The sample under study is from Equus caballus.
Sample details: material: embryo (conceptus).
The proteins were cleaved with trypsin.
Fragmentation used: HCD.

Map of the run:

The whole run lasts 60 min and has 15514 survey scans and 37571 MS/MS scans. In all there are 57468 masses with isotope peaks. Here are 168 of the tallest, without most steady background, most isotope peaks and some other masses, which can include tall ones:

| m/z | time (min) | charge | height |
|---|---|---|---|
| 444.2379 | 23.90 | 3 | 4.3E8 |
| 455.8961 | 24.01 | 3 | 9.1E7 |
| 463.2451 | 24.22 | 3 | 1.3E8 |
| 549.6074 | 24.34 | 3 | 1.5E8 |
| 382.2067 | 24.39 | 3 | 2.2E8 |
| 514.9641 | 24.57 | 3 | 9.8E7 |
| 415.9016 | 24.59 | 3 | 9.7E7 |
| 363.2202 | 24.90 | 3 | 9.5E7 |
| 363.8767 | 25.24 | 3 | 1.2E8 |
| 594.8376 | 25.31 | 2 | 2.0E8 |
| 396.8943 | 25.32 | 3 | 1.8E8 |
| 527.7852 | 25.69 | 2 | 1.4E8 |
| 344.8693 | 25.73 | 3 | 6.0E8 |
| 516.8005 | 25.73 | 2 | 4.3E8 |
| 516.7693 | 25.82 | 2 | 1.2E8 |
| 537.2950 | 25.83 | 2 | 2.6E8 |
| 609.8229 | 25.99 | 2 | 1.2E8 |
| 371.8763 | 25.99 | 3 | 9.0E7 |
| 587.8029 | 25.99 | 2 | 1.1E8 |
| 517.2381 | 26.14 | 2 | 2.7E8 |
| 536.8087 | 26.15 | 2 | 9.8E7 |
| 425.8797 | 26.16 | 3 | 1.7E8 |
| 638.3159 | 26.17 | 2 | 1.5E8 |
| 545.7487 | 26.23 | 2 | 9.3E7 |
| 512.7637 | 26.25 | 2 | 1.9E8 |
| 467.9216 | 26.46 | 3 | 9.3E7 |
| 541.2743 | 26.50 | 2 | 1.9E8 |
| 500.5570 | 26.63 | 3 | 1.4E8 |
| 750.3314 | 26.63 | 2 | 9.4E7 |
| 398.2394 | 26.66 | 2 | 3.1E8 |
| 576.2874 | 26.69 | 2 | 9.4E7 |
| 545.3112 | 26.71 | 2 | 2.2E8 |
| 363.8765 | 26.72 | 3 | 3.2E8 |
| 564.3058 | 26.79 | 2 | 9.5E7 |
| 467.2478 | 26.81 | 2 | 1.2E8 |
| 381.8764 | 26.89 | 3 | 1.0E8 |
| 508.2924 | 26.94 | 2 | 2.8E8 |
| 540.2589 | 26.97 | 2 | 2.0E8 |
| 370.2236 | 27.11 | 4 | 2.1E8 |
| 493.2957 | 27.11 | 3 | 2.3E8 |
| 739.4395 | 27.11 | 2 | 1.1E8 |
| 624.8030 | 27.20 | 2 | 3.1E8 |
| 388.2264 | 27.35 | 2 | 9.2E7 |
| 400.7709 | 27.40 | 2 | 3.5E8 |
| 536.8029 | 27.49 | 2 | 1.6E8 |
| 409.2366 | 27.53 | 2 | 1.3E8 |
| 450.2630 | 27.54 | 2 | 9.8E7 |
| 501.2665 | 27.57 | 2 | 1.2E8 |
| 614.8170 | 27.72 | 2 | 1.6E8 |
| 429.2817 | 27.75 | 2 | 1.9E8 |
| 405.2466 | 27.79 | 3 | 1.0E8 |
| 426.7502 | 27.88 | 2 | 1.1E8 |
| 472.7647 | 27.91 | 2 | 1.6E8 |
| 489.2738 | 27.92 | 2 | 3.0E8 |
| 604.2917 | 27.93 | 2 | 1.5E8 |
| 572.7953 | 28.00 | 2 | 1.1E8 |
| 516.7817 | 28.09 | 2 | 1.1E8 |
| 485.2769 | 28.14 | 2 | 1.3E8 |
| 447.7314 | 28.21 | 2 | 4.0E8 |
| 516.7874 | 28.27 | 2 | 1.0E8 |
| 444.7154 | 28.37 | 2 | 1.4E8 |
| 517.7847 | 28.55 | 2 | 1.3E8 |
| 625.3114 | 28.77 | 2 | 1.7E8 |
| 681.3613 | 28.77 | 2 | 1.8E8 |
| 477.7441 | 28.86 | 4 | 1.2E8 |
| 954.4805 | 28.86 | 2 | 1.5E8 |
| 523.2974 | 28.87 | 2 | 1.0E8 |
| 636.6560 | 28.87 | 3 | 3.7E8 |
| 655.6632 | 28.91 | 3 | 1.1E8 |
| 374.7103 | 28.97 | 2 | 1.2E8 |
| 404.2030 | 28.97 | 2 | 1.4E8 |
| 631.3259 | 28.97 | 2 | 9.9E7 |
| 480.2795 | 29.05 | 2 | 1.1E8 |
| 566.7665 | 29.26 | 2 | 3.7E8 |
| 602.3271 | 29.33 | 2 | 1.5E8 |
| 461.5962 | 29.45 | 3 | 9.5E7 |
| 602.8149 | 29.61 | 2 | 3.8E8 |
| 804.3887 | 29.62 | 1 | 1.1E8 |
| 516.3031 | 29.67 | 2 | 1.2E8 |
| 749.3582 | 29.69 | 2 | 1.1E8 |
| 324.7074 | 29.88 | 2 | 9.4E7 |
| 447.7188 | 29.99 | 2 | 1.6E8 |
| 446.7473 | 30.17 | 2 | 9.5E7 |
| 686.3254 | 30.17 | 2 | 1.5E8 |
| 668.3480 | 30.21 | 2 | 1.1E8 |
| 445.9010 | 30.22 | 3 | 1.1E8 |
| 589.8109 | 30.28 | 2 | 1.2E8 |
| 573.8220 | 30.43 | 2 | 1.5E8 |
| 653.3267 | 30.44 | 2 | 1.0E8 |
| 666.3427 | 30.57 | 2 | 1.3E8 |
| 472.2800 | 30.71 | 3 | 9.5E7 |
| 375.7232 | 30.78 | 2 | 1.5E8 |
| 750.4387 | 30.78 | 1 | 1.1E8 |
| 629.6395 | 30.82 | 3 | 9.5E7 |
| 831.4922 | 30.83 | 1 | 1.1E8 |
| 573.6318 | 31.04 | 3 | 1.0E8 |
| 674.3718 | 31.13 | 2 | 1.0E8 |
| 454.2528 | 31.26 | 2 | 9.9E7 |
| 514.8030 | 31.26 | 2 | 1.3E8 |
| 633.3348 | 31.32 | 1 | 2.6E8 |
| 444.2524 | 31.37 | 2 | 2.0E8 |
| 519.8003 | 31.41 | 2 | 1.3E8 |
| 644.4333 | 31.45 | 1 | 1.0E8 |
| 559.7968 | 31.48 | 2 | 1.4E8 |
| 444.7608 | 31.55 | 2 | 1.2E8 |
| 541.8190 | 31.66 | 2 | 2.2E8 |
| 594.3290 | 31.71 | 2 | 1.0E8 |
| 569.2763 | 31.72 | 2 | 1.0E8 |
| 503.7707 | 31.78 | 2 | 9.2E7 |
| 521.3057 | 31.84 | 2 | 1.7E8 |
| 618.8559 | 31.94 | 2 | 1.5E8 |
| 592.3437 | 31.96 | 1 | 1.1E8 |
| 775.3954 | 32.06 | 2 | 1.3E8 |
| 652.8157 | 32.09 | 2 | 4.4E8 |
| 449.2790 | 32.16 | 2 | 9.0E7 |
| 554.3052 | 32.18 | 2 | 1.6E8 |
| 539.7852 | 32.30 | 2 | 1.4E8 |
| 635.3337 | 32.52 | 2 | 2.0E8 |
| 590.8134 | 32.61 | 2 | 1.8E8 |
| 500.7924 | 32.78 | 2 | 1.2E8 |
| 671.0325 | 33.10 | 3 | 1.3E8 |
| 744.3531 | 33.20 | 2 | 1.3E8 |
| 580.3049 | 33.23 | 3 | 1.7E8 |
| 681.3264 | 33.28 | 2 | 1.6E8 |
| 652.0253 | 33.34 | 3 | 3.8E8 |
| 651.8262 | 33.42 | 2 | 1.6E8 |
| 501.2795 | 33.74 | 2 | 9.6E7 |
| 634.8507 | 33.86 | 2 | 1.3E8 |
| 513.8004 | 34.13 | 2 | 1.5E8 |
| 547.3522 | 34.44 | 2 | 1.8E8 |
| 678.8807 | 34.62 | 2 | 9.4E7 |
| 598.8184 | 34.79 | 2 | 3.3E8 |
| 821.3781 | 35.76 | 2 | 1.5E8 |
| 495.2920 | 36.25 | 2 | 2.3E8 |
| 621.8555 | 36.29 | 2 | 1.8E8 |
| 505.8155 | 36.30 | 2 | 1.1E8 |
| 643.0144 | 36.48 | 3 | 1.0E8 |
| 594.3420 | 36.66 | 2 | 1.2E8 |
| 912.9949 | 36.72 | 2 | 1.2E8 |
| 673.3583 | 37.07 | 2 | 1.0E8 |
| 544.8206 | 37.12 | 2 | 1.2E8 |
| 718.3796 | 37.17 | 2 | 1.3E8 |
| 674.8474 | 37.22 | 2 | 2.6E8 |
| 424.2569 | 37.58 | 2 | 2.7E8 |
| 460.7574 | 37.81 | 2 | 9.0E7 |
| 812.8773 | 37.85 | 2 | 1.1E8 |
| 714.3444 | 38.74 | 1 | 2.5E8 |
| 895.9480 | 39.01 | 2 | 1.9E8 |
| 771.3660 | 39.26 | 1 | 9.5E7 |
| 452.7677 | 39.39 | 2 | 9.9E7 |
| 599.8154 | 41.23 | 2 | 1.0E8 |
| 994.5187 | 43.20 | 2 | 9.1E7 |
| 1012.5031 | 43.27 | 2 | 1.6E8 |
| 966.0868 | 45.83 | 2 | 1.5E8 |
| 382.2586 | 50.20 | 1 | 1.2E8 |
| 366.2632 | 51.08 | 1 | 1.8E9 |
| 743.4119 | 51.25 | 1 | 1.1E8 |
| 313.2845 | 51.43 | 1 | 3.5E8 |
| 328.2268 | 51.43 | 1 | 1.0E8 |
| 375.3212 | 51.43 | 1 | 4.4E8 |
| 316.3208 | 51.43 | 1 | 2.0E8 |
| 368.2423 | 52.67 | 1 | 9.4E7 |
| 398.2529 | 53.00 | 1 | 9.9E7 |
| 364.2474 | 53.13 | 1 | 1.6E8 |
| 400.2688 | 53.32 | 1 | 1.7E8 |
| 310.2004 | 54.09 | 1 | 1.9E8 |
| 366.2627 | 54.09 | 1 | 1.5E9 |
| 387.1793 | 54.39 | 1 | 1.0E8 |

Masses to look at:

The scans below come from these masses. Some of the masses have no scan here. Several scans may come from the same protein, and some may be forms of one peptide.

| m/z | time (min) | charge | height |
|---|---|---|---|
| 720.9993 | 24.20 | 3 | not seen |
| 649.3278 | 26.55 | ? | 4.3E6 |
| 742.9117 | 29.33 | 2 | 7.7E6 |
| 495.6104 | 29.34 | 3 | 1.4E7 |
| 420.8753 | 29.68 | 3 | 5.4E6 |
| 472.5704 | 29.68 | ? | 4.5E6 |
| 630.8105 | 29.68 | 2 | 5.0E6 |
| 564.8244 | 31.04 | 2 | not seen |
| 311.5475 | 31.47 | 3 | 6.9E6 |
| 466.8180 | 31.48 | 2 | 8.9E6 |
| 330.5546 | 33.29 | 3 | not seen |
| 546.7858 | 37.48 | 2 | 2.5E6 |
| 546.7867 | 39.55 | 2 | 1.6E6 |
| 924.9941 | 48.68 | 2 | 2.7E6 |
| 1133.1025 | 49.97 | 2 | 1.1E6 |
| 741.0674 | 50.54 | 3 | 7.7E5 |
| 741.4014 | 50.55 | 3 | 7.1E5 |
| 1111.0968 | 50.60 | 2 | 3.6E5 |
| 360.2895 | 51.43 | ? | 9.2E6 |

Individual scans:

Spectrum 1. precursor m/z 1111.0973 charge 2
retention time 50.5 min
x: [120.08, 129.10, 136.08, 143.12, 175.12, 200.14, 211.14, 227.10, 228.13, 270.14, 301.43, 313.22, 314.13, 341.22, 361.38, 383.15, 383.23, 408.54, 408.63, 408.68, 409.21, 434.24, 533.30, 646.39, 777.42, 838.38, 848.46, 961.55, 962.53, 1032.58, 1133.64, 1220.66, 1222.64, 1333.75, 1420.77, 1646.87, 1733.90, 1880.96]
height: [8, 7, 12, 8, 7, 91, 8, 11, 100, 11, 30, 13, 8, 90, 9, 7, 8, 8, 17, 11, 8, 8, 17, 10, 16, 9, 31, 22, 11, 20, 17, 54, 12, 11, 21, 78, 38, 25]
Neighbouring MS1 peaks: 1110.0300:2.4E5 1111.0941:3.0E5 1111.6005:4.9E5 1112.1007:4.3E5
Candidate sequences:
#1 NLIFSPESISTALAMLSLGTR - high
Protein: Uterine serpin (D5SHI5)
Annotated peaks:
ion	m/z
imm F	120.08
y_1	175.12
a_2	200.14
internal-PE	227.10
b_2	228.13
a_3	313.22
internal-SPE	314.13
b_3	341.22
y_5	533.30
y_6	646.39
y_7	777.42
y_8	848.46
y_9	961.55
y_10	1032.58
y_11	1133.64
y_12	1220.66
y_13	1333.75
y_14	1420.77
y_16	1646.87
y_17	1733.90
y_18	1880.96

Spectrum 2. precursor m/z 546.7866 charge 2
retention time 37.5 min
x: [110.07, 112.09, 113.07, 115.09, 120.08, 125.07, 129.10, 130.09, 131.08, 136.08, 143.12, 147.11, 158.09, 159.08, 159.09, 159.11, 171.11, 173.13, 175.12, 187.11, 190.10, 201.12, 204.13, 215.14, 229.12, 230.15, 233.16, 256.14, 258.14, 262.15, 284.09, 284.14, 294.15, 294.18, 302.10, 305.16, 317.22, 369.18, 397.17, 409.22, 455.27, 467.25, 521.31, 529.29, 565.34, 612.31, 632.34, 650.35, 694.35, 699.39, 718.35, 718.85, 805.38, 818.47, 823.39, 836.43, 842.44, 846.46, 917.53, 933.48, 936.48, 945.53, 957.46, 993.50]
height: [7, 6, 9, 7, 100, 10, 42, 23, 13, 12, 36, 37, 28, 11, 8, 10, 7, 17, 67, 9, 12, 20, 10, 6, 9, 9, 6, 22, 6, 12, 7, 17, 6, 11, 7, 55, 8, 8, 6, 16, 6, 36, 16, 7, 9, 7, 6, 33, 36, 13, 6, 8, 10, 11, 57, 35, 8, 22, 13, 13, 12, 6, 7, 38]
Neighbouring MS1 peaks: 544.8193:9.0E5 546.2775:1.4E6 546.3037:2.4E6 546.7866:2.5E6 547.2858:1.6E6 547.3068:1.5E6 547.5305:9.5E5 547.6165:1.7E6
Candidate sequences:
#1 VGIED(cam)IFSR - medium
Protein: Uterine serpin (D5SHI5), if the peptide is right
Annotated peaks:
ion	m/z
imm R-NH3	112.09
imm F	120.08
a_2	129.10
y_1-NH3	158.09
y_1	175.12
y_2	262.15
y_3	409.22
y_5	694.35
y_6-H2O	805.38
y_6	823.39
y_7	936.48
y_8	993.50

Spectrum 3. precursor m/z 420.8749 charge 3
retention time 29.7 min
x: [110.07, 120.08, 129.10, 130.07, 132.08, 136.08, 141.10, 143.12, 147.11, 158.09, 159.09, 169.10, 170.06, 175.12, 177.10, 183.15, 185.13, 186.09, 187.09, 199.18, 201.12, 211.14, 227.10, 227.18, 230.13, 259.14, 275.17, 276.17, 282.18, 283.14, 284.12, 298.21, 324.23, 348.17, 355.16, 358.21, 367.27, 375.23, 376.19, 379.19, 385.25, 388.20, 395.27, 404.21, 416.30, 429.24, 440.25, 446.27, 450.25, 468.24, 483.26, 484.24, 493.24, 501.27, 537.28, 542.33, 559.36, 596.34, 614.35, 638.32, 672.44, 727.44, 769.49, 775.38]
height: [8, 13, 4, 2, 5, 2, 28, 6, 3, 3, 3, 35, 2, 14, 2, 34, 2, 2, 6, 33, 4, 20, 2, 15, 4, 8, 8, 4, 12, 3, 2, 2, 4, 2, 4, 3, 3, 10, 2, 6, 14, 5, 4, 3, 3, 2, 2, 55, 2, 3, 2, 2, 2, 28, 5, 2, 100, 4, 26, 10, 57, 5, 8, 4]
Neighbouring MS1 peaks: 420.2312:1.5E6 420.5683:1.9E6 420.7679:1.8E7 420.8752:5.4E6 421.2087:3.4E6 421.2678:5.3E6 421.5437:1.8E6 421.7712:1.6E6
Candidate sequences:
#1 AWEVHTSFQR - fairly high
Protein: Uterine serpin (D5SHI5)
Annotated peaks:
ion	m/z
imm H	110.07
imm F	120.08
y_1-NH3	158.09
imm W	159.09
y_1	175.12
a_2	230.13
y_6-H2O²⁺	379.19
y_6²⁺	388.20
y_3	450.25
y_8-H2O²⁺	493.24
y_4	537.28
y_5	638.32
y_6	775.38

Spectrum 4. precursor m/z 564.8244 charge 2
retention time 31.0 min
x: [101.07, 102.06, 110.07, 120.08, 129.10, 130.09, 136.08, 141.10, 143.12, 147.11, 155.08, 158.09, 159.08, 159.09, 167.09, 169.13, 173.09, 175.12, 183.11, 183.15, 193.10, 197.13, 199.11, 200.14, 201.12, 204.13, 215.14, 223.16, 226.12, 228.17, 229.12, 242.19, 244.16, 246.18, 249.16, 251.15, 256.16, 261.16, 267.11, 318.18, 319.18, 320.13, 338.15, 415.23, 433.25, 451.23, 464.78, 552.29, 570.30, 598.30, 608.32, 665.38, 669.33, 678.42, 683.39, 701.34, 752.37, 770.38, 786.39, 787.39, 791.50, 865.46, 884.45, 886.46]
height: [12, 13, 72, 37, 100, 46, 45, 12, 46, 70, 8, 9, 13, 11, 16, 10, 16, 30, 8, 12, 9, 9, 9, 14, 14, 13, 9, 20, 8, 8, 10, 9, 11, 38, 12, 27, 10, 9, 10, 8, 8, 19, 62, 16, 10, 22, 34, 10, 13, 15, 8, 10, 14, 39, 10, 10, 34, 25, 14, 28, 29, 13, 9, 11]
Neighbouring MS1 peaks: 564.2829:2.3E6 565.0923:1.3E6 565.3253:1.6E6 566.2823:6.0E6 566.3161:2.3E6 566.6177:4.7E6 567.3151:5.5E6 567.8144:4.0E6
Candidate sequences:
#1 AEHLFATIVK - high
Protein: Uterine serpin (D5SHI5)
Annotated peaks:
ion	m/z
imm E	102.06
imm H	110.07
imm F	120.08
y_1-H2O	129.10
y_1-NH3	130.09
y_1	147.11
a_2	173.09
internal-TI-H2O	197.13
internal-TI	215.14
internal-HL-CO	223.16
y_2-H2O	228.17
y_2	246.18
internal-HL	251.15
internal-LF	261.16
internal-EH	267.11
b_3	338.15
internal-LFAT	433.25
b_4	451.23
y_8²⁺	464.78
a_5	570.30
b_5	598.30
b_6	669.33
y_6	678.42
b_7-H2O	752.37
b_7	770.38
y_7	791.50
b_8-H2O	865.46

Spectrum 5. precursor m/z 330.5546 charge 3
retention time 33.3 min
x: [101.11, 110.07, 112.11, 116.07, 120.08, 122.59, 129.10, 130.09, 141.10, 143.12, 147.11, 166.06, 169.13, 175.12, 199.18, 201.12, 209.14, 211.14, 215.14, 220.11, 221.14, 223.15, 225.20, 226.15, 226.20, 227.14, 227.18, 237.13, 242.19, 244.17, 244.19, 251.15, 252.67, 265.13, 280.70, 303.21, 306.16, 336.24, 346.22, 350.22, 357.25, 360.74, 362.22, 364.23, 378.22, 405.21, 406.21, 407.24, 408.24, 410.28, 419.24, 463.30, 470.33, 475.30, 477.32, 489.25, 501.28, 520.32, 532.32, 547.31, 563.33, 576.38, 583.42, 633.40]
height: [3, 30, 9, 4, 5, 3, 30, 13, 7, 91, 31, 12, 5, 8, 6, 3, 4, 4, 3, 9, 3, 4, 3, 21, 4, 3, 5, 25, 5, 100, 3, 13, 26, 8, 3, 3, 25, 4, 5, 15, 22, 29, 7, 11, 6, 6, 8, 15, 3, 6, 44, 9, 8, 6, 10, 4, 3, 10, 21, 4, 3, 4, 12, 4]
Candidate sequences:
#1 (cam)-LVHLILPK - fairly high
Protein: Uterine serpin (D5SHI5)
Annotated peaks:
ion	m/z
imm K	101.11
imm H	110.07
y_2²⁺	122.59
y_1-H2O	129.10
y_1-NH3	130.09
a_1	143.12
y_1	147.11
internal-LI-CO	199.18
internal-VH-CO	209.14
internal-LP	211.14
internal-HL-CO	223.15
y_2-H2O	226.15
y_2-NH3	227.14
internal-LI	227.18
internal-VH	237.13
a_2	242.19
y_2	244.17
internal-HL	251.15
internal-VHL	350.22
y_3	357.25
y_6²⁺	360.74
internal-HLI	364.23
b_3	407.24
y_7²⁺	410.28
internal-VHLI	463.30
y_4	470.33
internal-HLIL	477.32
b_4	520.32
y_5	583.42
b_5	633.40

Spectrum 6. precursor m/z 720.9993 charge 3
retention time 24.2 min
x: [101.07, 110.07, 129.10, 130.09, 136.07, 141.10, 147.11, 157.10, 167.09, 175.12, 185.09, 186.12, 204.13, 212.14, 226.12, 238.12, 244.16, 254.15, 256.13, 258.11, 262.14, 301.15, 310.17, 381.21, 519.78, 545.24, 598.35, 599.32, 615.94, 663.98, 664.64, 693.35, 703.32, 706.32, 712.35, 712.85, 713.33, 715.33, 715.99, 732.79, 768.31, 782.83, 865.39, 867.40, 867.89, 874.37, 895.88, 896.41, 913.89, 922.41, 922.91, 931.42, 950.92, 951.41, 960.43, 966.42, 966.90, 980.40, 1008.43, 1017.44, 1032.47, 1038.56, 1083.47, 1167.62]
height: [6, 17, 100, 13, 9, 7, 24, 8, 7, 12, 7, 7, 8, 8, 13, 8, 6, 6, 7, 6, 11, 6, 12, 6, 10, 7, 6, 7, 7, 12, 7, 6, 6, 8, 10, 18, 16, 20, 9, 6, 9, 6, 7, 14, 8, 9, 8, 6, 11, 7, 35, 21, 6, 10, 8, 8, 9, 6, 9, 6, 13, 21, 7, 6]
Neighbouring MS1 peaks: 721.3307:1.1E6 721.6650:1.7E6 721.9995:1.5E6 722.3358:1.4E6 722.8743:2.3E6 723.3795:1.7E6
Candidate sequences:
#1 KTSPPSHETDTDHEAFAYK - fairly high
Protein: Uterine serpin (D5SHI5)
Annotated peaks:
ion	m/z
imm H	110.07
y_1-H2O	129.10
y_1-NH3	130.09
imm Y	136.07
y_1	147.11
b_2-H2O	212.14
y_4-NH3²⁺	256.13
y_2	310.17
y_3	381.21
y_5	599.32
precursor-NH3³⁺	715.33
y_15-H2O²⁺	865.39
y_15²⁺	874.37
y_16-H2O²⁺	913.89
y_16²⁺	922.91
y_17²⁺	966.42
y_18-NH3²⁺	1008.43

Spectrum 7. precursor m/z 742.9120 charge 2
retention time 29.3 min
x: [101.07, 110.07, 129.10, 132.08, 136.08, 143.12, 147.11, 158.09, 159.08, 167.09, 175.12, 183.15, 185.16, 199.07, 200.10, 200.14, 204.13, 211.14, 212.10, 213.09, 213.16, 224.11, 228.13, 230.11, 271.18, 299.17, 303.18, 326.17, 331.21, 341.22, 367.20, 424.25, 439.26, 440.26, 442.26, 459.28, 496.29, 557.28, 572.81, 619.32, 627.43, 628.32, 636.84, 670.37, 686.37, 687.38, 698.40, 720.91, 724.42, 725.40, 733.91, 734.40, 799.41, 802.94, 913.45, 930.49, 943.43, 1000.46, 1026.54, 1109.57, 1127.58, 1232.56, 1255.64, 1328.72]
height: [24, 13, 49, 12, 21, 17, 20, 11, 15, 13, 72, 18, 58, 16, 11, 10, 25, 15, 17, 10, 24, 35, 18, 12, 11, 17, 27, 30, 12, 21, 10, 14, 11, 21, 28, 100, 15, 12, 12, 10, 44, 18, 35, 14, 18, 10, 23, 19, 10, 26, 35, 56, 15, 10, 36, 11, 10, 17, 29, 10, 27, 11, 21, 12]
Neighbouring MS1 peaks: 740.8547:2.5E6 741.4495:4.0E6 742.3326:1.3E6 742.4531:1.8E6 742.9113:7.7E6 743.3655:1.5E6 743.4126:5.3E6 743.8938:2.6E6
Candidate sequences:
#1 LVQTLNELDRQR - high
Protein: Uterine serpin (D5SHI5)
Annotated peaks:
ion	m/z
imm Q	101.07
y_1-NH3	158.09
y_1	175.12
a_2	185.16
internal-VQ-CO	200.14
internal-QT-H2O	212.10
b_2	213.16
internal-VQ	228.13
internal-QT	230.11
y_2	303.18
b_3	341.22
b_4-H2O	424.25
b_4	442.26
y_3	459.28
y_4-NH3	557.28
y_9²⁺	572.81
y_10-NH3²⁺	628.32
y_10²⁺	636.84
y_5-NH3	670.37
y_11²⁺	686.37
y_5	687.38
precursor-H2O²⁺	733.91
precursor-NH3²⁺	734.40
y_6-NH3	799.41
y_7-NH3	913.45
b_9	1026.54
y_9-NH3	1127.58
y_10-NH3	1255.64

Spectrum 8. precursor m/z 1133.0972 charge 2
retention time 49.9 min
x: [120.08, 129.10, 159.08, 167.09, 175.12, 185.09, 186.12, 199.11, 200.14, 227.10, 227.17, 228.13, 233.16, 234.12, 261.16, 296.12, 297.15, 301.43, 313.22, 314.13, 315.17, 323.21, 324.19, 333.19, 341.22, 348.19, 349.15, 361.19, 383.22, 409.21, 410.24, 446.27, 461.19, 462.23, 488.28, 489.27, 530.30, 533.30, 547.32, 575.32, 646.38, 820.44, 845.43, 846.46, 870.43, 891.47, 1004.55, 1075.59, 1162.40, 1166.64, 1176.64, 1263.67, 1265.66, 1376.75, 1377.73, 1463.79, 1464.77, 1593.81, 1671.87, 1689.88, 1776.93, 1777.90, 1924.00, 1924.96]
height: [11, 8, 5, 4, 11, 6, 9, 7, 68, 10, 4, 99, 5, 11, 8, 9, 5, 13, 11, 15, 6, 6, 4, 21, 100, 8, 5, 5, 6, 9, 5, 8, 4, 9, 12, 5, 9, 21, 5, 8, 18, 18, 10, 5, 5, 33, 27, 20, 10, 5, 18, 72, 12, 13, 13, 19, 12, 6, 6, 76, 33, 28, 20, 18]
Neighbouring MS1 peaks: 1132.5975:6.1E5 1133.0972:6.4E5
Candidate sequences:
#1 NLIFSPESIS(fo)TALAM(ox)LSLGTR - low
#2 NLIFSPESIST(fo)ALAM(ox)LSLGTR - low
Protein: Uterine serpin (D5SHI5)
Annotated peaks, assuming the first:
ion	m/z
imm F	120.08
internal-GT	159.08
y_1	175.12
internal-SP	185.09
internal-PE-CO	199.11
a_2	200.14
internal-PE	227.10
internal-LI	227.17
b_2	228.13
internal-IF-CO	233.16
internal-IF	261.16
internal-SPE-H2O	296.12
a_3	313.22
internal-SPE	314.13
b_3-H2O	323.21
b_3-NH3	324.19
y_3	333.19
b_3	341.22
internal-IFS	348.19
y_4	446.27
b_4	488.28
y_5	533.30
a_5	547.32
b_5	575.32
y_6	646.38
y_8-H2O	846.46
b_8-H2O	870.43
y_13	1377.73
y_14	1464.77
y_15	1593.81
y_17	1777.90
y_18	1924.96

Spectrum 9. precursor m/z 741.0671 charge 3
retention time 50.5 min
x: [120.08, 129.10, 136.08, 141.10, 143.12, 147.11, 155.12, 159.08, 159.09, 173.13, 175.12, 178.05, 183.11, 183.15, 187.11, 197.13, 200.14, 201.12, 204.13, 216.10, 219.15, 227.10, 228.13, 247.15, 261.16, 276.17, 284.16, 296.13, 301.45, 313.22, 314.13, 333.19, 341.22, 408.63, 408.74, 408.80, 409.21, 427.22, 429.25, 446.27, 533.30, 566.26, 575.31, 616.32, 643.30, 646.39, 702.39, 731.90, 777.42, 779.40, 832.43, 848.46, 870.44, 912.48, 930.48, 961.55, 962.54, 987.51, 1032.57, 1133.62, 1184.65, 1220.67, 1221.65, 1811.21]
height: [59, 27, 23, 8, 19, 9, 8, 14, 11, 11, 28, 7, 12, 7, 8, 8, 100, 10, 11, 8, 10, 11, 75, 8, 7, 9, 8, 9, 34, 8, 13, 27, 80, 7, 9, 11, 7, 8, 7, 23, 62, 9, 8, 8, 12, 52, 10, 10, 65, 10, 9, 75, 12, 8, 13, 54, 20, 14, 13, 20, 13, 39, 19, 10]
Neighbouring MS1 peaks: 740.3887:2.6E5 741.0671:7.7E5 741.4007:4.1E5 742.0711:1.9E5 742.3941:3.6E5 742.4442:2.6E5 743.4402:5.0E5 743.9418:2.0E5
Same neutral mass as scan 1, at another charge and at about the same time. Recurring here: scan 1's y_5, y_6, y_7, y_8, y_9, y_10, y_11 and y_12.
Candidate sequences:
#1 NLIFSPESISTALAMLSLGTR - high
Protein: Uterine serpin (D5SHI5)
Annotated peaks:
ion	m/z
imm F	120.08
internal-GT	159.08
internal-SI-CO	173.13
y_1	175.12
internal-SI-H2O	183.11
a_2	200.14
internal-SI	201.12
internal-PE	227.10
b_2	228.13
internal-IF	261.16
y_2	276.17
internal-SPE-H2O	296.13
a_3	313.22
internal-SPE	314.13
y_3	333.19
b_3	341.22
internal-PESI	427.22
y_4-NH3	429.25
y_4	446.27
y_5	533.30
b_5	575.31
y_6	646.39
y_14-NH3²⁺	702.39
y_7	777.42
y_8	848.46
b_8-H2O	870.44
y_9	961.55
y_10	1032.57
y_11	1133.62
y_12	1220.67

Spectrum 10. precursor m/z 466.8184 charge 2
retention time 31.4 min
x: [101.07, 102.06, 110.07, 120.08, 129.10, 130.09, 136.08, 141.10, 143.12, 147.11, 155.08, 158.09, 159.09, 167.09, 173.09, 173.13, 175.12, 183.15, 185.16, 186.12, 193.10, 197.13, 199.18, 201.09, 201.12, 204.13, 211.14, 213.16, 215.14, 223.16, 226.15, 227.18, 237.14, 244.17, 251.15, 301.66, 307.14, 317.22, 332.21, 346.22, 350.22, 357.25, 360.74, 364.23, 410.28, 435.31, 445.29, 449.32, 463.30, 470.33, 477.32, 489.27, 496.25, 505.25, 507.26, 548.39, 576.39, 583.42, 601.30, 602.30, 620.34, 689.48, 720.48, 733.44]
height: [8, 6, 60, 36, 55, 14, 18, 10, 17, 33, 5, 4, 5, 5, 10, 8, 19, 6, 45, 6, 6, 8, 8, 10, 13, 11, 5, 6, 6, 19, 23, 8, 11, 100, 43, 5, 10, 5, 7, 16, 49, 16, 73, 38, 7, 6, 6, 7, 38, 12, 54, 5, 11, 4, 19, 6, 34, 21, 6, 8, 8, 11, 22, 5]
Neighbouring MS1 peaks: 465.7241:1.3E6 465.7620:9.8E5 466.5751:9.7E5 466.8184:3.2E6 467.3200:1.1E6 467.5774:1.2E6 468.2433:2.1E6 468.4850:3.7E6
Relative to scan 5, this peptide measures about 57.02 Da lighter. Recurring here: scan 5's y_1, y_2, y_3, y_4, y_5, y_6²⁺ and y_7²⁺. Shifted by that mass: that scan's b_3 to 350.22, b_4 to 463.30, b_5 to 576.39.
Candidate sequences:
#1 LVHLILPK - high
Protein: Uterine serpin (D5SHI5)
Annotated peaks:
ion	m/z
imm H	110.07
y_1-H2O	129.10
y_1-NH3	130.09
y_1	147.11
internal-LP-CO	183.15
a_2	185.16
internal-LI-CO	199.18
internal-LP	211.14
b_2	213.16
internal-HL-CO	223.16
y_2-H2O	226.15
internal-LI	227.18
internal-VH	237.14
y_2	244.17
internal-HL	251.15
b_3-H2O	332.21
b_3	350.22
y_3	357.25
y_6²⁺	360.74
internal-HLI	364.23
y_7²⁺	410.28
a_4	435.31
b_4	463.30
y_4	470.33
internal-HLIL	477.32
a_5	548.39
b_5	576.39
y_5	583.42
y_6	720.48

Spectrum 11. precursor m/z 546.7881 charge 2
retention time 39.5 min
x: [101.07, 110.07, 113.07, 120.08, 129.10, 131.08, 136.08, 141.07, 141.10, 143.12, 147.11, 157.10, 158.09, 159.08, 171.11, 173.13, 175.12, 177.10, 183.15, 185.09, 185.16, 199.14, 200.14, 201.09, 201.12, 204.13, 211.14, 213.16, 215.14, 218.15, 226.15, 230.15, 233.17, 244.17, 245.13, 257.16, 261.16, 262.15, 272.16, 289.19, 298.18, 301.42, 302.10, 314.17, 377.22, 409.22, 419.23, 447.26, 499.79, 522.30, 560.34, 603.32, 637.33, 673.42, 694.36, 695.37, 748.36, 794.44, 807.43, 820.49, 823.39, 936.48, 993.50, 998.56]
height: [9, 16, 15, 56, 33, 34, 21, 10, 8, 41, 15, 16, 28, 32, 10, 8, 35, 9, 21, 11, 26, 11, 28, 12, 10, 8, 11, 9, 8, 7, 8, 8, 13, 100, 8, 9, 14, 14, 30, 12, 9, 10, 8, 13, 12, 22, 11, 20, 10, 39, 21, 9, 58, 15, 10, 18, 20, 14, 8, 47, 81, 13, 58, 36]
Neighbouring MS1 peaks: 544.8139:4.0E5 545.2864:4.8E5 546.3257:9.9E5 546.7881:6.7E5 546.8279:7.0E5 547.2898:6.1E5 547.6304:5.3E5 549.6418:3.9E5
Candidate sequences:
#1 VGIE(cam)DIFSR - medium
#2 VGIED(cam)IFSR - very low
Protein: Uterine serpin (D5SHI5), if the peptide is right
Annotated peaks, assuming the first:
ion	m/z
imm F	120.08
a_2	129.10
b_2	157.10
y_1-NH3	158.09
y_1	175.12
y_2-NH3	245.13
y_2	262.15
y_3	409.22
y_4	522.30
y_5	637.33
y_6	823.39
y_7	936.48
y_8	993.50

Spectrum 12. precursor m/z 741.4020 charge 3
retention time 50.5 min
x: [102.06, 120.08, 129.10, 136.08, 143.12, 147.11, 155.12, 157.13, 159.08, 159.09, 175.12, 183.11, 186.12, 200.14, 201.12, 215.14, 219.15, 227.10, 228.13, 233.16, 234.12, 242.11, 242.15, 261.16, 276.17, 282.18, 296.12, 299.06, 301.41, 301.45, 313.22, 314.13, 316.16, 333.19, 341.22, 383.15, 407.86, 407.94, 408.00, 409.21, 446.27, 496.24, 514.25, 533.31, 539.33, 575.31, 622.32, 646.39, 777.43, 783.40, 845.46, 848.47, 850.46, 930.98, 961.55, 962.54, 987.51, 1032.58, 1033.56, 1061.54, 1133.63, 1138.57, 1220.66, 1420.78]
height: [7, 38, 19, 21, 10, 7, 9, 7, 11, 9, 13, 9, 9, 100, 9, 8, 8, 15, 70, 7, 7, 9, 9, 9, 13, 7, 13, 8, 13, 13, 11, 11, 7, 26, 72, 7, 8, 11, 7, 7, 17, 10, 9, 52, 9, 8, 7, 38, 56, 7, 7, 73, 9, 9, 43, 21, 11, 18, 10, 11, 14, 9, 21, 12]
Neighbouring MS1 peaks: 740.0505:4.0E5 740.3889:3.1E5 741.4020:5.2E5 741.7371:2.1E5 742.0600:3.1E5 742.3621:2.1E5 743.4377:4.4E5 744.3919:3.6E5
Candidate sequences:
#1 NLIFSPESISTALAMLSLGTR selected as M+1 - high
Protein: Uterine serpin (D5SHI5)
Annotated peaks:
ion	m/z
imm E	102.06
imm F	120.08
internal-GT	159.08
y_1	175.12
internal-SI-H2O	183.11
a_2	200.14
internal-SI	201.12
internal-PE	227.10
b_2	228.13
internal-IF-CO	233.16
internal-IF	261.16
y_2	276.17
internal-SPE-H2O	296.12
a_3	313.22
internal-SPE	314.13
y_3-NH3	316.16
y_3	333.19
b_3	341.22
y_4	446.27
internal-PESIS	514.25
y_5	533.31
b_5	575.31
y_6	646.39
y_7	777.43
b_7-H2O	783.40
y_8	848.47
y_9	961.55
y_10	1032.58
y_11	1133.63
y_12	1220.66
y_14	1420.78

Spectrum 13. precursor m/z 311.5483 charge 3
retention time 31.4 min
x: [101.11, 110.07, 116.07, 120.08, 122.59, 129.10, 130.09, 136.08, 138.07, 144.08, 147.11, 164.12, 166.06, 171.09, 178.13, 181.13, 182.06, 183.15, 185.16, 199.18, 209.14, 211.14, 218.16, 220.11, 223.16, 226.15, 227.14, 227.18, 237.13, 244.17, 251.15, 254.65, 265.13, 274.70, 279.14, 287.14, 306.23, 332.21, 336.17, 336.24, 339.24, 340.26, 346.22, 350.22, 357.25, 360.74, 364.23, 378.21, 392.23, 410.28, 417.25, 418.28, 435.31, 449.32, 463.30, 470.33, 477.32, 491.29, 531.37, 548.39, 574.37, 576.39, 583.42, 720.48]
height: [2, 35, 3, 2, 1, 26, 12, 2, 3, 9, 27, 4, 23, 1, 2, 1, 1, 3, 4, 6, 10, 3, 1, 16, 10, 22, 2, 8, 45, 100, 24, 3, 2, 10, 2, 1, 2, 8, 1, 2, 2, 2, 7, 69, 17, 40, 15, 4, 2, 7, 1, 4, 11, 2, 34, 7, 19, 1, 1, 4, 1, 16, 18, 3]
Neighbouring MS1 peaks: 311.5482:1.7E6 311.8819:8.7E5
The same neutral mass as scan 10, in a different charge state and at about the same time. Shared peaks include scan 10's y_1, y_2, y_3, y_4, y_5, y_6, y_6²⁺ and y_7²⁺.
Candidate sequences:
#1 LVHLILPK - high
Protein: Uterine serpin (D5SHI5)
Annotated peaks:
ion	m/z
imm K	101.11
imm H	110.07
y_2²⁺	122.59
y_1-H2O	129.10
y_1-NH3	130.09
y_1	147.11
internal-LP-CO	183.15
a_2	185.16
internal-LI-CO	199.18
internal-VH-CO	209.14
internal-LP	211.14
internal-HL-CO	223.16
y_2-H2O	226.15
y_2-NH3	227.14
internal-LI	227.18
internal-VH	237.13
y_2	244.17
internal-HL	251.15
b_3-H2O	332.21
y_3-H2O	339.24
internal-LIL	340.26
b_3	350.22
y_3	357.25
y_6²⁺	360.74
internal-HLI	364.23
y_7²⁺	410.28
a_4	435.31
b_4	463.30
y_4	470.33
internal-HLIL	477.32
a_5	548.39
b_5	576.39
y_5	583.42
y_6	720.48

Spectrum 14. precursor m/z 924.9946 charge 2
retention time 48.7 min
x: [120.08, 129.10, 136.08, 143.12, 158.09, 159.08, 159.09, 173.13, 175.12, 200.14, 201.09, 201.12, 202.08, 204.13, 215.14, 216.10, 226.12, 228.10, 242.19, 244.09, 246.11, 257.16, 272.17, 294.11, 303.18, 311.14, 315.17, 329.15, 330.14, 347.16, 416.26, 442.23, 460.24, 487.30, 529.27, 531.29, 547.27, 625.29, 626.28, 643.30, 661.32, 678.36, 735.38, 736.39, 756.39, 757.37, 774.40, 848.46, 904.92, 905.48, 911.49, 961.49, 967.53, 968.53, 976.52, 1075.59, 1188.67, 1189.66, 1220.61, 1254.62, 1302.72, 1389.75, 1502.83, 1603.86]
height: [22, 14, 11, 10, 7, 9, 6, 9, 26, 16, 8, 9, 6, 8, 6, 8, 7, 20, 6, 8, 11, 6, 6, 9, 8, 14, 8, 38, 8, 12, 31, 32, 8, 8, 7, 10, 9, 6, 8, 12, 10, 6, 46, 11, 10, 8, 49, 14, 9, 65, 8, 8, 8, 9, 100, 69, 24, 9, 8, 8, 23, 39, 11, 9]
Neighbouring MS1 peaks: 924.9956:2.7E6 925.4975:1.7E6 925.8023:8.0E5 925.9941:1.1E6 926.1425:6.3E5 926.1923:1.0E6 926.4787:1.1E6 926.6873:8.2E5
Candidate sequences:
#1 (cam)-STTLSNLVAGLGFDLQR - medium
Protein: Uterine serpin (D5SHI5), if the peptide is right
Annotated peaks:
ion	m/z
imm F	120.08
y_1-NH3	158.09
internal-LS-CO	173.13
y_1	175.12
internal-LS	201.12
internal-SN	202.08
internal-TL	215.14
b_2-H2O	228.10
b_2	246.11
y_2	303.18
internal-LSN	315.17
b_3-H2O	329.15
b_3	347.16
y_3	416.26
b_4-H2O	442.23
b_4	460.24
y_4	531.29
b_5	547.27
b_6-H2O	643.30
b_6	661.32
y_5	678.36
y_6	735.38
b_7-H2O	756.39
b_7-NH3	757.37
b_7	774.40
y_7	848.46
y_8	905.48
y_9	976.52
y_10	1075.59
y_11	1188.67
y_12	1302.72
y_13	1389.75
y_14	1502.83

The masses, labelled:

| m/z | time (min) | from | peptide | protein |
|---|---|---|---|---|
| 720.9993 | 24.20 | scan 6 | KTSPPSHETDTDHEAFAYK | Uterine serpin (D5SHI5) |
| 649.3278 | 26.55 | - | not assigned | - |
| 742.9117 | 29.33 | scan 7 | LVQTLNELDRQR | Uterine serpin (D5SHI5) |
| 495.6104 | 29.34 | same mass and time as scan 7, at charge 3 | LVQTLNELDRQR | Uterine serpin (D5SHI5) |
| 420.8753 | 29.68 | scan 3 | AWEVHTSFQR | Uterine serpin (D5SHI5) |
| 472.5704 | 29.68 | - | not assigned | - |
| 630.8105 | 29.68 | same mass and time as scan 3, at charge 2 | AWEVHTSFQR | Uterine serpin (D5SHI5) |
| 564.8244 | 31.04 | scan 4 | AEHLFATIVK | Uterine serpin (D5SHI5) |
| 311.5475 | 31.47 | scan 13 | LVHLILPK | Uterine serpin (D5SHI5) |
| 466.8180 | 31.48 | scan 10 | LVHLILPK | Uterine serpin (D5SHI5) |
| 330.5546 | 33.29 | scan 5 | (cam)-LVHLILPK | Uterine serpin (D5SHI5) |
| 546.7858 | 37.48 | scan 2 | VGIED(cam)IFSR (uncertain) | Uterine serpin (D5SHI5), if the peptide is right |
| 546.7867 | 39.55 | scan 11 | VGIE(cam)DIFSR (uncertain) | Uterine serpin (D5SHI5), if the peptide is right |
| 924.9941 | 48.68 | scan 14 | (cam)-STTLSNLVAGLGFDLQR (uncertain) | Uterine serpin (D5SHI5), if the peptide is right |
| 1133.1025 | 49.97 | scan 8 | NLIFSPESIS(fo)TALAM(ox)LSLGTR (site uncertain) | Uterine serpin (D5SHI5) |
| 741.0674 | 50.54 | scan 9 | NLIFSPESISTALAMLSLGTR | Uterine serpin (D5SHI5) |
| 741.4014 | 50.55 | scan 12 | NLIFSPESISTALAMLSLGTR selected as M+1 | Uterine serpin (D5SHI5) |
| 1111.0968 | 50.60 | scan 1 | NLIFSPESISTALAMLSLGTR | Uterine serpin (D5SHI5) |
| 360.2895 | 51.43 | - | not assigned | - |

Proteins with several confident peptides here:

- Scans 1, 3, 4, 5, 6, 7, 8, 9, 10, 12 and 13: 6 peptides of Uterine serpin (D5SHI5). These scans cover residues 42-60, 73-93, 113-134, 256-265 and 306-313 of its 421 residues. Scans 2, 11 and 14 may belong here too.